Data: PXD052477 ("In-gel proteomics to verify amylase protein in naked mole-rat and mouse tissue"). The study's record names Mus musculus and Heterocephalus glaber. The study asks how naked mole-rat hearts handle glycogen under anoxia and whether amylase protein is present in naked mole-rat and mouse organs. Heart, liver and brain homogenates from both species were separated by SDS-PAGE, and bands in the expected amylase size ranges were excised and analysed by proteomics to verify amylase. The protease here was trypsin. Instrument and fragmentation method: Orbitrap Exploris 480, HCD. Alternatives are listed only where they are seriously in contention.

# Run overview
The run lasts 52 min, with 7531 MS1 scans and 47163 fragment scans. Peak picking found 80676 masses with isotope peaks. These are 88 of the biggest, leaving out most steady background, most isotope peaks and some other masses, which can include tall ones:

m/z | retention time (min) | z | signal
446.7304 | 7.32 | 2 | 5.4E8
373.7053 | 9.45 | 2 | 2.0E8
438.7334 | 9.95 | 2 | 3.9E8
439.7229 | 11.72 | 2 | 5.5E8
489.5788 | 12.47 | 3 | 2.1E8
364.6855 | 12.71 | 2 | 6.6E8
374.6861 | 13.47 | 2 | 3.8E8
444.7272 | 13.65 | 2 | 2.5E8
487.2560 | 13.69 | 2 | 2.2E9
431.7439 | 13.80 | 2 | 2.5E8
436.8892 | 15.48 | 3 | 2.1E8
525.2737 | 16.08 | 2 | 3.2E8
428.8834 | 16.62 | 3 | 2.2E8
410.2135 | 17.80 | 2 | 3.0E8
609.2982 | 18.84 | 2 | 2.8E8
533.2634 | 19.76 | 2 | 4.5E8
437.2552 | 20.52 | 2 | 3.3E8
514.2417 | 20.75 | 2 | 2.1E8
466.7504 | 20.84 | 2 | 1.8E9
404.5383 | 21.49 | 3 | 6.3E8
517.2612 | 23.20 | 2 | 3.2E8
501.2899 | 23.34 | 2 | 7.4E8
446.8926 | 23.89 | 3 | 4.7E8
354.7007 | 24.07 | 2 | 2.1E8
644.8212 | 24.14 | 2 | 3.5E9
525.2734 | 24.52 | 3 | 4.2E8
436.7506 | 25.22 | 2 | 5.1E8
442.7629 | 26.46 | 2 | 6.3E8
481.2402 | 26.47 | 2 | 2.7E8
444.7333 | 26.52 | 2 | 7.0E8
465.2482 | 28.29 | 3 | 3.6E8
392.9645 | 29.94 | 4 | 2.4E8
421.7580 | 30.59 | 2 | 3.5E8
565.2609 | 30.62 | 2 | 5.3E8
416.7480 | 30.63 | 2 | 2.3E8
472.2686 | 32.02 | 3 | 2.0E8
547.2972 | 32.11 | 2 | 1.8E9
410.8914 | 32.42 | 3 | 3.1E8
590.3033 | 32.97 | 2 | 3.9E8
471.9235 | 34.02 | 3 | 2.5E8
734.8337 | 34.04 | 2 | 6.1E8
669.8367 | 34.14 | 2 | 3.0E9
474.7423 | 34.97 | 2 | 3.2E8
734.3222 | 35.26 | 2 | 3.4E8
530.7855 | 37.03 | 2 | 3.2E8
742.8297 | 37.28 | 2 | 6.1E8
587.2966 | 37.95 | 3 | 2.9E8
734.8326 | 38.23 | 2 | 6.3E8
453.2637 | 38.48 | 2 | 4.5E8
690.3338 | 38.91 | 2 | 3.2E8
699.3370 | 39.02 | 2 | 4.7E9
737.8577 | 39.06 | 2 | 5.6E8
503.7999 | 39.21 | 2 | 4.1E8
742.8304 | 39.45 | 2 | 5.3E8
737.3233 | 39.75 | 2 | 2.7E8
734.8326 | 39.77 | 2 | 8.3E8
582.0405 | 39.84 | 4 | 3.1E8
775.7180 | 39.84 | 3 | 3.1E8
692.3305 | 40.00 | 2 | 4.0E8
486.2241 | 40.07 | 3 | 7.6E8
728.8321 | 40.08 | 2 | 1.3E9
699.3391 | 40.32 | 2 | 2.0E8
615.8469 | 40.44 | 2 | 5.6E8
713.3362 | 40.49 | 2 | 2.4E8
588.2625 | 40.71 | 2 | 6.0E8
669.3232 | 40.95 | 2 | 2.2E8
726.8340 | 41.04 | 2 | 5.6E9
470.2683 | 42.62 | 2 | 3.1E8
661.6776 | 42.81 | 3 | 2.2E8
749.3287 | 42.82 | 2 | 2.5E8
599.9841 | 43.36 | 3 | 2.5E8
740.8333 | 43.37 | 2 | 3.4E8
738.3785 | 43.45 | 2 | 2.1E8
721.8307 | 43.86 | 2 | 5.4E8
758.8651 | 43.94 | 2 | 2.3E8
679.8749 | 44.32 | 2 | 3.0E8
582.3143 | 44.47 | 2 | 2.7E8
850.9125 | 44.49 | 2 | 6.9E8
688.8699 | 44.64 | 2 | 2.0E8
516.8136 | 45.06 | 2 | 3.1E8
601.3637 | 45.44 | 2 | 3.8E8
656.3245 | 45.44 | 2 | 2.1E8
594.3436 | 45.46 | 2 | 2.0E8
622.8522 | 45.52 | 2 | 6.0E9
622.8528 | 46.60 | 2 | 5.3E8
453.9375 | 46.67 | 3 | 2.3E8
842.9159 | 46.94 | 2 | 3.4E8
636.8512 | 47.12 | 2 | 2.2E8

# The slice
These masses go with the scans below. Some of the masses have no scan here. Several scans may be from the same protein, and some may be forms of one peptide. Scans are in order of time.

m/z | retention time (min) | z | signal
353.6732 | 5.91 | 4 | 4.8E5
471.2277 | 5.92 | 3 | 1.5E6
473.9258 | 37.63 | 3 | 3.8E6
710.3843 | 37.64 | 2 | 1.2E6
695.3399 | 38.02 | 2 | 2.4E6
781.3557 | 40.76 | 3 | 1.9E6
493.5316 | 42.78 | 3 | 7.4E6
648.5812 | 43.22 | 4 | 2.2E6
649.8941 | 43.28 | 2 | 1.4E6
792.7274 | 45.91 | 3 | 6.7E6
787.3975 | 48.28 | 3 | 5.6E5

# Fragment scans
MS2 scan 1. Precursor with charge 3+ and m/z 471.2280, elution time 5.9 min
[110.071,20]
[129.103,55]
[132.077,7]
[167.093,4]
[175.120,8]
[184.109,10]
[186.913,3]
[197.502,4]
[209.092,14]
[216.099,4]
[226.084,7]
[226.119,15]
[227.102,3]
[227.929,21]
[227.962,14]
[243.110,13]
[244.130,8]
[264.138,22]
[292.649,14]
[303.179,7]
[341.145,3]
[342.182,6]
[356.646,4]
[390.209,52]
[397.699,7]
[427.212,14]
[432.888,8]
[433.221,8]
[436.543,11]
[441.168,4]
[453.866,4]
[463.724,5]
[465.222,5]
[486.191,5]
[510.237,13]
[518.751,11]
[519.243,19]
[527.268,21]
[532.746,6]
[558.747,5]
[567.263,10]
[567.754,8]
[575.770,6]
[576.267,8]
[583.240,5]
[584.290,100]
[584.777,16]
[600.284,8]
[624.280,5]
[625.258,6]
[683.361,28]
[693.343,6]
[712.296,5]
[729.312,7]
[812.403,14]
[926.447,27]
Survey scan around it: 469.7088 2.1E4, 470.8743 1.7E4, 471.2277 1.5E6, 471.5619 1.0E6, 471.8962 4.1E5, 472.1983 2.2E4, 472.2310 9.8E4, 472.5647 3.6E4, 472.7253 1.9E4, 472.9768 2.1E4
Assigned peaks: y1+ (175.120), y2+ (303.179), y3+ (390.209), y4+ (527.268), y4++ (264.138), y5+ (584.290), y5++ (292.649), y6+ (683.361), y6++ (342.182), y7+ (812.403), y8+ (926.447), y8++ (463.724), y10++ (584.777), y11+++ (432.888), b2+ (244.130), b5+ (600.284), b6+ (729.312), y4-NH3+ (510.237), y5-NH3+ (567.263), y7-H2O++ (397.699), y9-H2O++ (518.751), y9-NH3++ (519.243), y10-H2O++ (575.770), y10-NH3++ (576.267), b2-H2O+ (226.119), b2-NH3+ (227.102), b3-NH3+ (341.145), b5-NH3+ (583.240), b6-NH3+ (712.296), b6-NH3++ (356.646), precursor-H2O+++ (465.222), int. SQ (216.099), int. NQ (243.110), int. NQNE (486.191), immonium H (110.071), y11+++ M+1 (433.221)
Suggested sequence: DKNQNEVGHSQR (firm, 98%)

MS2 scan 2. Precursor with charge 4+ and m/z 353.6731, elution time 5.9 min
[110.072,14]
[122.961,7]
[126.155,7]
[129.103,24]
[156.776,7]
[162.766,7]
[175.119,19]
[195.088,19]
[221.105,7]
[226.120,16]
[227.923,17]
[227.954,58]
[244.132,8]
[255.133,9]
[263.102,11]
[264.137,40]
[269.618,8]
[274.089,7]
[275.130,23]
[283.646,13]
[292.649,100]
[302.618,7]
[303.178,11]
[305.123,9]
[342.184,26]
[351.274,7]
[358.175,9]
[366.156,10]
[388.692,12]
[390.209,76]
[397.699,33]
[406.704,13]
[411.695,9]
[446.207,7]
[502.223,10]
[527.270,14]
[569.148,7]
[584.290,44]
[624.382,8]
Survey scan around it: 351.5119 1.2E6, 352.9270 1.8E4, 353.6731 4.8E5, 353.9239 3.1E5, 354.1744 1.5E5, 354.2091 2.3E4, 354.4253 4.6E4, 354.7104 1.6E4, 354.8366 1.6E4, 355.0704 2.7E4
The same neutral mass as scan 1, at another charge and at about the same time. Shared peaks include that scan's y1+, y2+, y3+, y4+, y4++, y5+, y5++ and y6++.
Assigned peaks: y1+ (175.119), y2+ (303.178), y3+ (390.209), y4+ (527.270), y4++ (264.137), y5+ (584.290), y5++ (292.649), y6++ (342.184), y7++ (406.704), b2+ (244.132), b3+ (358.175), y4-H2O++ (255.133), y5-H2O++ (283.646), y7-H2O++ (397.699), b2-H2O+ (226.120), int. GH (195.088), immonium H (110.072)
Suggested sequence: DKNQNEVGHSQR (firm, 99%)

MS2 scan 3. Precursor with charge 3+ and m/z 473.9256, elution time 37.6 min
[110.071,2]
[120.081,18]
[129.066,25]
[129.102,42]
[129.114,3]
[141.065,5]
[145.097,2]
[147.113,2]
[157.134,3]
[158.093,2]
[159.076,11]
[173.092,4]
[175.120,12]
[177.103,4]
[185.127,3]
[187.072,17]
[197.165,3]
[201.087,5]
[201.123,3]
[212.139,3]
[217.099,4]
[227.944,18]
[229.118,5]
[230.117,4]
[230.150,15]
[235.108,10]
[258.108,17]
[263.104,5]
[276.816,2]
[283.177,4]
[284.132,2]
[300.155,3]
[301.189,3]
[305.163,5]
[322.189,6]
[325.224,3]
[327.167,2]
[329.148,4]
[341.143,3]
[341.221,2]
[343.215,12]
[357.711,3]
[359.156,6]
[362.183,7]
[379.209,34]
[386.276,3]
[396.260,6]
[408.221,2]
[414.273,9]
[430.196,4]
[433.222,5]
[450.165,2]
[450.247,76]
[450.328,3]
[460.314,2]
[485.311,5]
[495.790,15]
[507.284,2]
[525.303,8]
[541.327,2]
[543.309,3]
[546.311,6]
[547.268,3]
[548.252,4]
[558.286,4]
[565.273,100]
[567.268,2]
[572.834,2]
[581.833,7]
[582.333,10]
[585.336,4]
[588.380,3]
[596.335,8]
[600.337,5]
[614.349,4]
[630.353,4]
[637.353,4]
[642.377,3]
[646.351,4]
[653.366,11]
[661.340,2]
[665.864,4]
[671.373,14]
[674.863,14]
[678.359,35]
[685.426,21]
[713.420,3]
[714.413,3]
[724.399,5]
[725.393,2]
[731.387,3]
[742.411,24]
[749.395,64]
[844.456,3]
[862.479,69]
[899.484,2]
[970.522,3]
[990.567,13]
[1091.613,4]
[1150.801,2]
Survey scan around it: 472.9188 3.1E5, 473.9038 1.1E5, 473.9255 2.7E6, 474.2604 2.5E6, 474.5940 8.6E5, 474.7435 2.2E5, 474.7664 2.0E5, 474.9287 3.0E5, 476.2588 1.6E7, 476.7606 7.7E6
Assigned peaks: y1+ (175.120), y2+ (322.189), y3+ (379.209), y4+ (450.247), y5+ (565.273), y6+ (678.359), y7+ (749.395), y8+ (862.479), y9+ (990.567), y9++ (495.790), y10+ (1091.613), y10++ (546.311), y11++ (581.833), y12++ (646.351), y13++ (674.863), b2+ (129.066), b3+ (258.108), b4+ (329.148), b5+ (430.196), b6+ (558.286), b7+ (671.373), b8+ (742.411), b10+ (970.522), y1-NH3+ (158.093), y2-NH3+ (305.163), y3-NH3+ (362.183), y4-NH3+ (433.222), y5-H2O+ (547.268), y5-NH3+ (548.252), y7-H2O+ (731.387), y12-H2O++ (637.353), y13-H2O++ (665.864), b7-H2O+ (653.366), b8-H2O+ (724.399), a3+ (230.117), a8+ (714.413), int. AT-CO (145.097), int. LA-CO (157.134), int. GE-CO (159.076), int. AT (173.092), int. LA (185.127), int. GE (187.072), int. EA (201.087), int. ID-CO (201.123), int. TK-H2O (212.139), int. ID (229.118), int. TK (230.150), int. ATK-H2O (283.177), int. AID (300.155), int. ATK (301.189), int. GEAT (359.156), int. ATKL (414.273), immonium F (120.081), immonium R (129.114), y11++ M+1 (582.333)
Suggested sequence: AGEATKLAIDAGFR (firm, 99%)

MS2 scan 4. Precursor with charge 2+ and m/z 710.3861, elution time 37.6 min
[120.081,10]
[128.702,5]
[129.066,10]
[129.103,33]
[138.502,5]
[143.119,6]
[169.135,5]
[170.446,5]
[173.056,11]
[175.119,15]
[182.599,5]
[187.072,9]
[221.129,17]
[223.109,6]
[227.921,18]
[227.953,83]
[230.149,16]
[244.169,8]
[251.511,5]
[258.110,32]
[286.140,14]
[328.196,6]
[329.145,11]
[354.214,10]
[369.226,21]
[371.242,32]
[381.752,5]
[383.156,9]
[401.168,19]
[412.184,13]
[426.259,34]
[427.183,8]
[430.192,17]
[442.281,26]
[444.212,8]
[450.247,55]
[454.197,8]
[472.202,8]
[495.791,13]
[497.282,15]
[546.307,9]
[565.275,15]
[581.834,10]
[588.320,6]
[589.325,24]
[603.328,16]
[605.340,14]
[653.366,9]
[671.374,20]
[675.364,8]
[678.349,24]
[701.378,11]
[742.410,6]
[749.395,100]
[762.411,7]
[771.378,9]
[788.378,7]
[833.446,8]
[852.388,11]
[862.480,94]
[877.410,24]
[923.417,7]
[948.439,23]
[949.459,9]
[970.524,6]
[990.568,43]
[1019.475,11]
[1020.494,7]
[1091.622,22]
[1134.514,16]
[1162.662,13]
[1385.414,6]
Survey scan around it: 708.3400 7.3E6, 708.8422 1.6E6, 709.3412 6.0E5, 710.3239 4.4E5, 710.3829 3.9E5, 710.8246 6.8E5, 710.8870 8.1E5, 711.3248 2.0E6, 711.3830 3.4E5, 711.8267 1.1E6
The same neutral mass as scan 3, in a different charge state and at about the same time. Shared peaks include scan 3's y4+, y5+, y7+, y8+, y9+, y9++, y10+ and y11++.
Assigned peaks: y1+ (175.119), y4+ (450.247), y5+ (565.275), y7+ (749.395), y8+ (862.480), y9+ (990.568), y9++ (495.791), y10+ (1091.622), y11+ (1162.662), y11++ (581.834), b2+ (129.066), b3+ (258.110), b4+ (329.145), b5+ (430.192), b7+ (671.374), b8+ (742.410), b10+ (970.524), b5-H2O+ (412.184), b7-H2O+ (653.366), precursor-H2O++ (701.378), int. GE (187.072), int. TK (230.149), immonium F (120.081)
Suggested sequence: AGEATKLAIDAGFR (firm, 99%)

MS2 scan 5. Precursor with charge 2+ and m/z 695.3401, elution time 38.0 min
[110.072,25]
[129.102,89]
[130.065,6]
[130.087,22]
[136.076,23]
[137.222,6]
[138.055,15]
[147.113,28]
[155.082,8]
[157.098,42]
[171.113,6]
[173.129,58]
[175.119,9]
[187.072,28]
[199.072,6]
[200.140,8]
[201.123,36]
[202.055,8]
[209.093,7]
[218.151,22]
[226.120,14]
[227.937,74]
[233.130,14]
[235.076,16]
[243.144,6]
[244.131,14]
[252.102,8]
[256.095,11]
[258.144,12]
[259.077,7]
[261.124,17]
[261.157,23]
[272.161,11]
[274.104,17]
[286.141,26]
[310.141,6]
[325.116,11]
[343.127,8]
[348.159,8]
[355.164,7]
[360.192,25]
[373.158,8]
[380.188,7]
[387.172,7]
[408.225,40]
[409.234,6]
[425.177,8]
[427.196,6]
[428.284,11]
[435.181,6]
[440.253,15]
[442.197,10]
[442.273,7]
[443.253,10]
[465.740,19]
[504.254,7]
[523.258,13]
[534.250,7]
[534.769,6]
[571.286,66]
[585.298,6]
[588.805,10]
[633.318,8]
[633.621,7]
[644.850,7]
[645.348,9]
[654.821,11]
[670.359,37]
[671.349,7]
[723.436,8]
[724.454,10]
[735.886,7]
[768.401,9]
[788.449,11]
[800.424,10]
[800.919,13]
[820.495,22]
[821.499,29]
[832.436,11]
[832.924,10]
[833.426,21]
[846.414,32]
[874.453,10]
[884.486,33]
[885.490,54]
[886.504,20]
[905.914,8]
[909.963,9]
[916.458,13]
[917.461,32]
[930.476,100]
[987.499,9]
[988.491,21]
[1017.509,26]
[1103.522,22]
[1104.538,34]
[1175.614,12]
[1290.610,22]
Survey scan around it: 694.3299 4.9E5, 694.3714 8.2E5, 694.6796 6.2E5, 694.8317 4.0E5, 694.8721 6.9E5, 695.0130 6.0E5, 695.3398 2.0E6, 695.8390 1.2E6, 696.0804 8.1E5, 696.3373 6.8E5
Assigned peaks: y1+ (147.113), y2+ (261.157), y3+ (408.225), y4+ (571.286), y5+ (670.359), y6+ (833.426), y7+ (930.476), y7++ (465.740), y8+ (1017.509), y9+ (1104.538), y11+ (1290.610), b2+ (157.098), b3+ (286.141), y1-NH3+ (130.087), y2-NH3+ (244.131), b4-H2O+ (355.164), b5-H2O+ (442.197), a2+ (129.102), a3+ (258.144), int. GES-H2O (256.095), int. GES (274.104), int. SPY (348.159), int. PYV (360.192), int. PYVY (523.258), immonium Y (136.076)
Suggested sequence: VGESSPYVYFNK (firm, 99%)

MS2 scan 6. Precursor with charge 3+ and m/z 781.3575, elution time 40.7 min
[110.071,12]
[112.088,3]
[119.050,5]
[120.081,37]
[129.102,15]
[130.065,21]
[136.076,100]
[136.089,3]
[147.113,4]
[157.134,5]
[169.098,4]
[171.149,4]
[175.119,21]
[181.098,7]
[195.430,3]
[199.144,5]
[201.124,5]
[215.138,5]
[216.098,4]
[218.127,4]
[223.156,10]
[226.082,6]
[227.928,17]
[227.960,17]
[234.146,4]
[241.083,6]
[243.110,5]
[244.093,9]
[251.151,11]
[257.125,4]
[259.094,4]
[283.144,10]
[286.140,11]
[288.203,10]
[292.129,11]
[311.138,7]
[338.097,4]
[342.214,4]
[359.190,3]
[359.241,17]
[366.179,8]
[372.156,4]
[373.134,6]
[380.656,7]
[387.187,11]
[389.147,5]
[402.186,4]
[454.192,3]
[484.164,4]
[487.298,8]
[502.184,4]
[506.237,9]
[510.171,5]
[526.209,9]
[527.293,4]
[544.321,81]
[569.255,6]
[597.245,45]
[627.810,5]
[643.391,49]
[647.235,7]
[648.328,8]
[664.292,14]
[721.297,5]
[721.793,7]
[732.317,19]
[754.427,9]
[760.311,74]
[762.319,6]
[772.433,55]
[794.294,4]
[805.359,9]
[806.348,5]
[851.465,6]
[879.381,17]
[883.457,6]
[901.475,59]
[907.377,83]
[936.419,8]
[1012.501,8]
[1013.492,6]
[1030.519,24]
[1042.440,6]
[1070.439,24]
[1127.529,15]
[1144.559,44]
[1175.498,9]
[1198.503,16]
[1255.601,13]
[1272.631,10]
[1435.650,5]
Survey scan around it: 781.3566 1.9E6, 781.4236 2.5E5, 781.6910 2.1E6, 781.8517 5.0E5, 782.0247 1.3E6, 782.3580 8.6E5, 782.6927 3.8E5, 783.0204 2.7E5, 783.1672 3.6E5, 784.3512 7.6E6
Assigned peaks: y1+ (175.119), y2+ (288.203), y3+ (359.241), y4+ (487.298), y5+ (544.321), y6+ (643.391), y7+ (772.433), y8+ (901.475), y9+ (1030.519), y10+ (1144.559), y11+ (1272.631), b2+ (251.151), b3+ (366.179), b4+ (526.209), b5+ (597.245), b6+ (760.311), b6++ (380.656), b7+ (907.377), b7++ (454.192), b8+ (1070.439), b9+ (1198.503), b11++ (721.297), y3-NH3+ (342.214), y5-NH3+ (527.293), y7-H2O+ (754.427), y8-H2O+ (883.457), y9-H2O+ (1012.501), y9-NH3+ (1013.492), y10-NH3+ (1127.529), y11-NH3+ (1255.601), y11-H2O++ (627.810), a2+ (223.156), a5+ (569.255), a6+ (732.317), a7+ (879.381), a8+ (1042.440), int. NE-CO (216.098), int. NE-H2O (226.082), int. EE-H2O (241.083), int. QN (243.110), int. NE (244.093), int. GQA (257.125), int. EE (259.094), int. YF-CO (283.144), int. EVG (286.140), int. YQ (292.129), int. YF (311.138), int. NEE (373.134), int. IDC[+57.0215] (389.147), immonium H (110.071), immonium R-NH3 (112.088), immonium F (120.081), immonium Y (136.076), b11++ M+1 (721.793)
Suggested sequence: HIDC[+57.0215]AYFYQNEEEVGQAIR (firm, 99%)

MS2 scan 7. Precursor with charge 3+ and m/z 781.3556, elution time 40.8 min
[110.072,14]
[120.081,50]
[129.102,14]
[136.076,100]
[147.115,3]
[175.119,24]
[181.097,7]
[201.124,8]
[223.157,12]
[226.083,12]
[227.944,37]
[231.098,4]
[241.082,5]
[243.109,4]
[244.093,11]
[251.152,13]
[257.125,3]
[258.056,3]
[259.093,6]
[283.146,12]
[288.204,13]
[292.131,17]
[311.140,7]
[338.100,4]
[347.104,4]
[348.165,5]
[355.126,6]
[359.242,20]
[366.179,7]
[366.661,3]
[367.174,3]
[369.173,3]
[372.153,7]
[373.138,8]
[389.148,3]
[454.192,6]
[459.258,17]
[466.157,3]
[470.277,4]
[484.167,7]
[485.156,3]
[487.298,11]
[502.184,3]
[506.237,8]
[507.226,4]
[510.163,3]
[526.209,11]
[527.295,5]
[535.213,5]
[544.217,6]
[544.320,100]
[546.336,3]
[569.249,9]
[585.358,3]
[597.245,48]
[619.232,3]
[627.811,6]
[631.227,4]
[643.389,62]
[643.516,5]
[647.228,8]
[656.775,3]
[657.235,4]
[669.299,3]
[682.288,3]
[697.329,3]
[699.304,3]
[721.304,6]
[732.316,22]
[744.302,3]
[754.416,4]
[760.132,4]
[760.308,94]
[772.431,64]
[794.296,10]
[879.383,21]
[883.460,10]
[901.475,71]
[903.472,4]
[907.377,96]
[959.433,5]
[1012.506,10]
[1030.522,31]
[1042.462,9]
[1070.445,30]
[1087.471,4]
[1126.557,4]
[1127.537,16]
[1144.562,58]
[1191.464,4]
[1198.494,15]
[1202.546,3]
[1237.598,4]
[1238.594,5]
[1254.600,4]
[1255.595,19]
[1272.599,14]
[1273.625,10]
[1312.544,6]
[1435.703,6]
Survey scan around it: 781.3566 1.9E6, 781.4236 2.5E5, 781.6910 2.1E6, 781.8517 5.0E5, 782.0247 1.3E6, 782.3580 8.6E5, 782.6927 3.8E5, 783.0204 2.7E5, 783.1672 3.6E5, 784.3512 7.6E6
The same precursor as scan 6 and at about the same time. Recurring here: that scan's y3+, y4+, y5+, y6+, y7+, y8+, y9+ and y10+.
Assigned peaks: y1+ (175.119), y2+ (288.204), y3+ (359.242), y4+ (487.298), y5+ (544.320), y6+ (643.389), y7+ (772.431), y8+ (901.475), y9+ (1030.522), y10+ (1144.562), b2+ (251.152), b3+ (366.179), b4+ (526.209), b5+ (597.245), b6+ (760.308), b7+ (907.377), b7++ (454.192), b8+ (1070.445), b9+ (1198.494), b10+ (1312.544), b10++ (656.775), b11++ (721.304), y4-NH3+ (470.277), y5-NH3+ (527.295), y7-H2O+ (754.416), y8-H2O+ (883.460), y9-H2O+ (1012.506), y10-H2O+ (1126.557), y10-NH3+ (1127.537), y11-H2O+ (1254.600), y11-NH3+ (1255.595), y11-H2O++ (627.811), b3-H2O+ (348.165), a2+ (223.157), a5+ (569.249), a6+ (732.316), a7+ (879.383), int. NE-H2O (226.083), int. EE-CO (231.098), int. EE-H2O (241.082), int. QN (243.109), int. NE (244.093), int. GQA (257.125), int. EE (259.093), int. YF-CO (283.146), int. YQ (292.131), int. YF (311.140), int. DC[+57.0215]A (347.104), int. NEE-H2O (355.126), int. QNE (372.153), int. NEE (373.138), int. IDC[+57.0215] (389.148), int. DC[+57.0215]AY (510.163), int. YQNE (535.213), immonium H (110.072), immonium F (120.081), immonium Y (136.076)
Suggested sequence: HIDC[+57.0215]AYFYQNEEEVGQAIR (firm, 99%)

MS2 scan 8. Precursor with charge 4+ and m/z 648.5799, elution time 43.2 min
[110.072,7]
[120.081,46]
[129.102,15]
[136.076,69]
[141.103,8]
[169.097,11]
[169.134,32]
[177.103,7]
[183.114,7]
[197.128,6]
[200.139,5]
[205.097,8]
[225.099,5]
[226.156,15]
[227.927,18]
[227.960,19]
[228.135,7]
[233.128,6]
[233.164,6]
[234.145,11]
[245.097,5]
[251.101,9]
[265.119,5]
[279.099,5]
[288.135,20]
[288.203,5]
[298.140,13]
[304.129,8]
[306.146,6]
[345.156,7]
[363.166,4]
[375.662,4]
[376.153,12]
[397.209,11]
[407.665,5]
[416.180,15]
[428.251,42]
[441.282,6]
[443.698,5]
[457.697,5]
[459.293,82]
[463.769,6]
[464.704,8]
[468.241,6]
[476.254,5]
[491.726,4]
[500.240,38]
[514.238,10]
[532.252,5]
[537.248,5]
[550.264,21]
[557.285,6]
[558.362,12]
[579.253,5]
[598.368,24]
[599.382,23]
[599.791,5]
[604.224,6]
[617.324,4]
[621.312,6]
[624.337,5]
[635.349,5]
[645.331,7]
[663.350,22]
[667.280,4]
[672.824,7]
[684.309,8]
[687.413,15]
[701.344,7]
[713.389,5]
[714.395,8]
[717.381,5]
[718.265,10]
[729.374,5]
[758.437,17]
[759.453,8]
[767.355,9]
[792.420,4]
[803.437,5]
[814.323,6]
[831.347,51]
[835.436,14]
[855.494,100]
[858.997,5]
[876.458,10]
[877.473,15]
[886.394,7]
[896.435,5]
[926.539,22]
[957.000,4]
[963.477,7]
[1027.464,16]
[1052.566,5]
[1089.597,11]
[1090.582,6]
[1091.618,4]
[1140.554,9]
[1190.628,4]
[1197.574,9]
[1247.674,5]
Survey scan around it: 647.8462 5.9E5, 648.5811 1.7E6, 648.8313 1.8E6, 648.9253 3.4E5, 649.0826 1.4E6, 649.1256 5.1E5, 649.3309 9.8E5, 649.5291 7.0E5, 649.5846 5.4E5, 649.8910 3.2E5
Assigned peaks: y2+ (234.145), y4+ (459.293), y5+ (558.362), y6+ (687.413), y7+ (758.437), y8+ (855.494), y8++ (428.251), y9+ (926.539), y9++ (463.769), y10+ (1089.597), y12+ (1247.674), y12++ (624.337), b2+ (228.135), b5+ (537.248), b6+ (684.309), b7+ (831.347), b7++ (416.180), b8++ (464.704), b9+ (1027.464), b9++ (514.238), b10+ (1140.554), b11+ (1197.574), b12++ (672.824), y1-H2O+ (129.102), y4-H2O+ (441.282), y14-H2O++ (717.381), b6-NH3+ (667.280), b7-NH3+ (814.323), b7-NH3++ (407.665), b9-CH4SO+ (963.477), a2+ (200.139), int. AP-CO (141.103), int. AP (169.097), int. PV-CO (169.134), int. GF-CO (177.103), int. PV (197.128), int. GF (205.097), int. PK (226.156), int. M[+15.9949]P (245.097), int. TY (265.119), int. FGT-H2O (288.135), int. PAE (298.140), int. FGT (306.146), int. GFGT (363.166), int. PAEV (397.209), immonium H (110.072), immonium F (120.081), immonium Y (136.076)
Suggested sequence: LNDGHFM[+15.9949]PVLGFGTYAPAEVPKSK (firm, 99%)

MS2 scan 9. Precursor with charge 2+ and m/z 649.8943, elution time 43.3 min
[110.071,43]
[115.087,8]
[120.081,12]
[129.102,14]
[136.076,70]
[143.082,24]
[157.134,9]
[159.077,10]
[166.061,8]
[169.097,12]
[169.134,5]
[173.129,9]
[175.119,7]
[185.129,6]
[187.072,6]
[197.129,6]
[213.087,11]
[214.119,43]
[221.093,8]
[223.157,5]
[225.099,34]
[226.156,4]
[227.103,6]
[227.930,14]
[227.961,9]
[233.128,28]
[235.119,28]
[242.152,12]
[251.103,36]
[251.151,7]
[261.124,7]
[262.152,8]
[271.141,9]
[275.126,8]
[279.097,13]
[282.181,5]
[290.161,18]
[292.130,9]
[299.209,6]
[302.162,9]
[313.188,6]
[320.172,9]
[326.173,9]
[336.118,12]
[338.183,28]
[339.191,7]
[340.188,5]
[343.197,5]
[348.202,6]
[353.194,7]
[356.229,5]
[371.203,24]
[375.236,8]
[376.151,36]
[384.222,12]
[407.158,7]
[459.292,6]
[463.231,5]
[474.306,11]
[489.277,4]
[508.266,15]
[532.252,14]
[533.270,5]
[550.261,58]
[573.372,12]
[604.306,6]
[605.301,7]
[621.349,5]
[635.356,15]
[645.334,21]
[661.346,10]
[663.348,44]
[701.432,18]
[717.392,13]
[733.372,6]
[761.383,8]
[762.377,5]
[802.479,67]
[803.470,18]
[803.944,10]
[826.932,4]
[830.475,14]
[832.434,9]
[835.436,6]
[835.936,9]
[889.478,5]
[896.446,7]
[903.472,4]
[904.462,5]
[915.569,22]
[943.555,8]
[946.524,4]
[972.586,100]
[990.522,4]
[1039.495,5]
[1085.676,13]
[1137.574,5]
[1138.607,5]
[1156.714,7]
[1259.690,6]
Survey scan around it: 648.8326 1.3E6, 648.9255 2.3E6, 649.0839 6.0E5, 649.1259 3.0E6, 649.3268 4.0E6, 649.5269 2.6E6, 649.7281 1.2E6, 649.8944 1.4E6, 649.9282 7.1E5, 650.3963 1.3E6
Assigned peaks: y1+ (175.119), y2+ (262.152), y3+ (375.236), y4+ (474.306), y5+ (573.372), y6+ (701.432), y7+ (802.479), y8+ (915.569), y9+ (972.586), y10+ (1085.676), y11+ (1156.714), b2+ (143.082), b3+ (214.119), b5+ (384.222), a2+ (115.087), a5+ (356.229), int. ALG (242.152), int. AALG (313.188), int. ITQ (343.197)
Suggested sequence: AAALGITQVVISR (firm, 99%)
Probably mixed in: HSLPDLPYDYGALEPHINAQIM[+15.9949]QLHHSK [z=5] - b2+ (225.099), b3+ (338.183), y3+ (371.203), y4+ (508.266), b5+ (550.261), y5+ (621.349), b6+ (663.348), y7+ (896.446)

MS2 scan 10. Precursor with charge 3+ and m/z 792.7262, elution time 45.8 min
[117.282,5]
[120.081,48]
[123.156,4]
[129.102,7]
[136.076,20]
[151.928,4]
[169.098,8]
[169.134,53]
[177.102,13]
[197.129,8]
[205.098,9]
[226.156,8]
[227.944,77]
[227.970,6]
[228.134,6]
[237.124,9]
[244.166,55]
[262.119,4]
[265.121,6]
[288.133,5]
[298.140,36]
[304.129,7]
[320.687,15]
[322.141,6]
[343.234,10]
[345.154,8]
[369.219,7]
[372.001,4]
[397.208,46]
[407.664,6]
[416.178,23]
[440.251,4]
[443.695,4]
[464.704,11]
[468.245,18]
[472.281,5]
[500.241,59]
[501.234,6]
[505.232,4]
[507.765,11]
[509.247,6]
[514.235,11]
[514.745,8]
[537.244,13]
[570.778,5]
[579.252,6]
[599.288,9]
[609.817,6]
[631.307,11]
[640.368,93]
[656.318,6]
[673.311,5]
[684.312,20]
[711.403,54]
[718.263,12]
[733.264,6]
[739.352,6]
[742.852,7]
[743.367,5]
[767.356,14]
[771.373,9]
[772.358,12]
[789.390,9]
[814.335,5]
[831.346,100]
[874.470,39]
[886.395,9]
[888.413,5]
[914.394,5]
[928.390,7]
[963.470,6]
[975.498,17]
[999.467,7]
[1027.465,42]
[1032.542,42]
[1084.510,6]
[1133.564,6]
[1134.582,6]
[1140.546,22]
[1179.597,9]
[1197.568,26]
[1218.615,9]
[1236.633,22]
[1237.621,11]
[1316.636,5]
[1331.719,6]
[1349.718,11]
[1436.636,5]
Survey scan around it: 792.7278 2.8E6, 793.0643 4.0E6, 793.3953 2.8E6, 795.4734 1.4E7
Against scan 8, the neutral mass is about 215.13 Da lighter. Shared peaks include scan 8's b6+, b7+, b7++, b8++, b9+, b9++, b10+ and b11+. Moved by the same mass, divided by the ion's charge: that scan's y4+ to 244.166 (y2+ here), y5+ to 343.234 (y3+ here), y6+ to 472.281 (y4+ here), y8+ to 640.368 (y6+ here), y8++ to 320.687 (y6++ here).
Assigned peaks: y2+ (244.166), y3+ (343.234), y4+ (472.281), y6+ (640.368), y6++ (320.687), y7+ (711.403), y8+ (874.470), y9+ (975.498), y10+ (1032.542), y11+ (1179.597), y12+ (1236.633), y13+ (1349.718), b2+ (228.134), b5+ (537.244), b6+ (684.312), b7+ (831.346), b7++ (416.178), b8+ (928.390), b8++ (464.704), b9+ (1027.465), b9++ (514.235), b10+ (1140.546), b10++ (570.778), b11+ (1197.568), b11++ (599.288), y1-H2O+ (129.102), y2-H2O+ (226.156), y10-H2O++ (507.765), y12-H2O+ (1218.615), y12-H2O++ (609.817), y13-H2O+ (1331.719), b7-NH3++ (407.664), b9-CH4SO+ (963.470), b9-H2O++ (505.232), b14-H2O++ (742.852), a5+ (509.247), a6+ (656.318), a9+ (999.467), int. AP (169.098), int. PV-CO (169.134), int. GF-CO (177.102), int. PV (197.129), int. GF (205.098), int. TY-CO (237.124), int. GFG (262.119), int. TY (265.121), int. PAE (298.140), int. GTY-H2O (304.129), int. GTY (322.141), int. PAEV (397.208), immonium F (120.081), immonium Y (136.076)
Suggested sequence: LNDGHFM[+15.9949]PVLGFGTYAPAEVPK (firm, 99%)

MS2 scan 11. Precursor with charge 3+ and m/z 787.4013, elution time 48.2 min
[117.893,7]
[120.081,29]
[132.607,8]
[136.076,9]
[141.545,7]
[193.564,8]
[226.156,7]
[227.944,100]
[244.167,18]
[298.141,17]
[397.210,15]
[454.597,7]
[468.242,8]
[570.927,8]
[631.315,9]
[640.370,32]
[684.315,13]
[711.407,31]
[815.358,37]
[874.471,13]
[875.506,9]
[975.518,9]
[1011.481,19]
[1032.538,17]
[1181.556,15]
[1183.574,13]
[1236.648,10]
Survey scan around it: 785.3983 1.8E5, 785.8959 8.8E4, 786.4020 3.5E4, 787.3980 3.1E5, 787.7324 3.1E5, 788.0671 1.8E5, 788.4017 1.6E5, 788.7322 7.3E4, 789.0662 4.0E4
Compared with scan 10, this peptide measures about 15.97 Da lighter. Shared peaks include that scan's b6+, y2+, y6+, y7+, y8+, y9+, y10+ and y12+. Moved by the same mass: that scan's b7+ to 815.358, b9+ to 1011.481.
Assigned peaks: y2+ (244.167), y6+ (640.370), y7+ (711.407), y8+ (874.471), y9+ (975.518), y10+ (1032.538), y12+ (1236.648), b6+ (684.315), b7+ (815.358), b9+ (1011.481), y2-H2O+ (226.156), int. PAE (298.141), int. PAEV (397.210), immonium F (120.081), immonium Y (136.076)
Suggested sequence: LNDGHFMPVLGFGTYAPAEVPK (firm, 99%)

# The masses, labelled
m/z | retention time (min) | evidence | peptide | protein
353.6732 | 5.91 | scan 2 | DKNQNEVGHSQR | Sfxn2
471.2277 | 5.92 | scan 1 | DKNQNEVGHSQR | Sfxn2
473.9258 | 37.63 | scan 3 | AGEATKLAIDAGFR | Aldo-keto reductase family 1 member C1 homolog isoform X1 (A0AAX6PVJ8)
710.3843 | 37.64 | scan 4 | AGEATKLAIDAGFR | Aldo-keto reductase family 1 member C1 homolog isoform X1 (A0AAX6PVJ8)
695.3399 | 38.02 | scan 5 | VGESSPYVYFNK | Sfxn2
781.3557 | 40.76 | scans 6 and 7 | HIDC[+57.0215]AYFYQNEEEVGQAIR | Aldo-keto reductase family 1 member C1 homolog isoform X1 (A0AAX6PVJ8)
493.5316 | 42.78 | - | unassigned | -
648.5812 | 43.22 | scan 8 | LNDGHFM[+15.9949]PVLGFGTYAPAEVPKSK | Aldo-keto reductase family 1 member C1 homolog isoform X1 (A0AAX6PVJ8)
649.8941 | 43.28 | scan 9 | AAALGITQVVISR | Sfxn2
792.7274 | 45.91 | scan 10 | LNDGHFM[+15.9949]PVLGFGTYAPAEVPK | Aldo-keto reductase family 1 member C1 homolog isoform X1 (A0AAX6PVJ8)
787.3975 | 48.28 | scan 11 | LNDGHFMPVLGFGTYAPAEVPK | Aldo-keto reductase family 1 member C1 homolog isoform X1 (A0AAX6PVJ8)

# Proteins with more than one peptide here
- Scans 1, 2, 5 and 9: 3 peptides of Sideroflexin-2 isoform X1 (Sfxn2, A0AAX6RXC5, Heterocephalus glaber). These scans cover residues 236-260 and 337-348 of its 350 residues.
- Scans 3, 4, 6, 7, 8, 10 and 11: 4 peptides of Aldo-keto reductase family 1 member C1 homolog isoform X1 (LOC101716553, A0AAX6PVJ8, Heterocephalus glaber). These scans cover residues 34-90 of its 347 residues.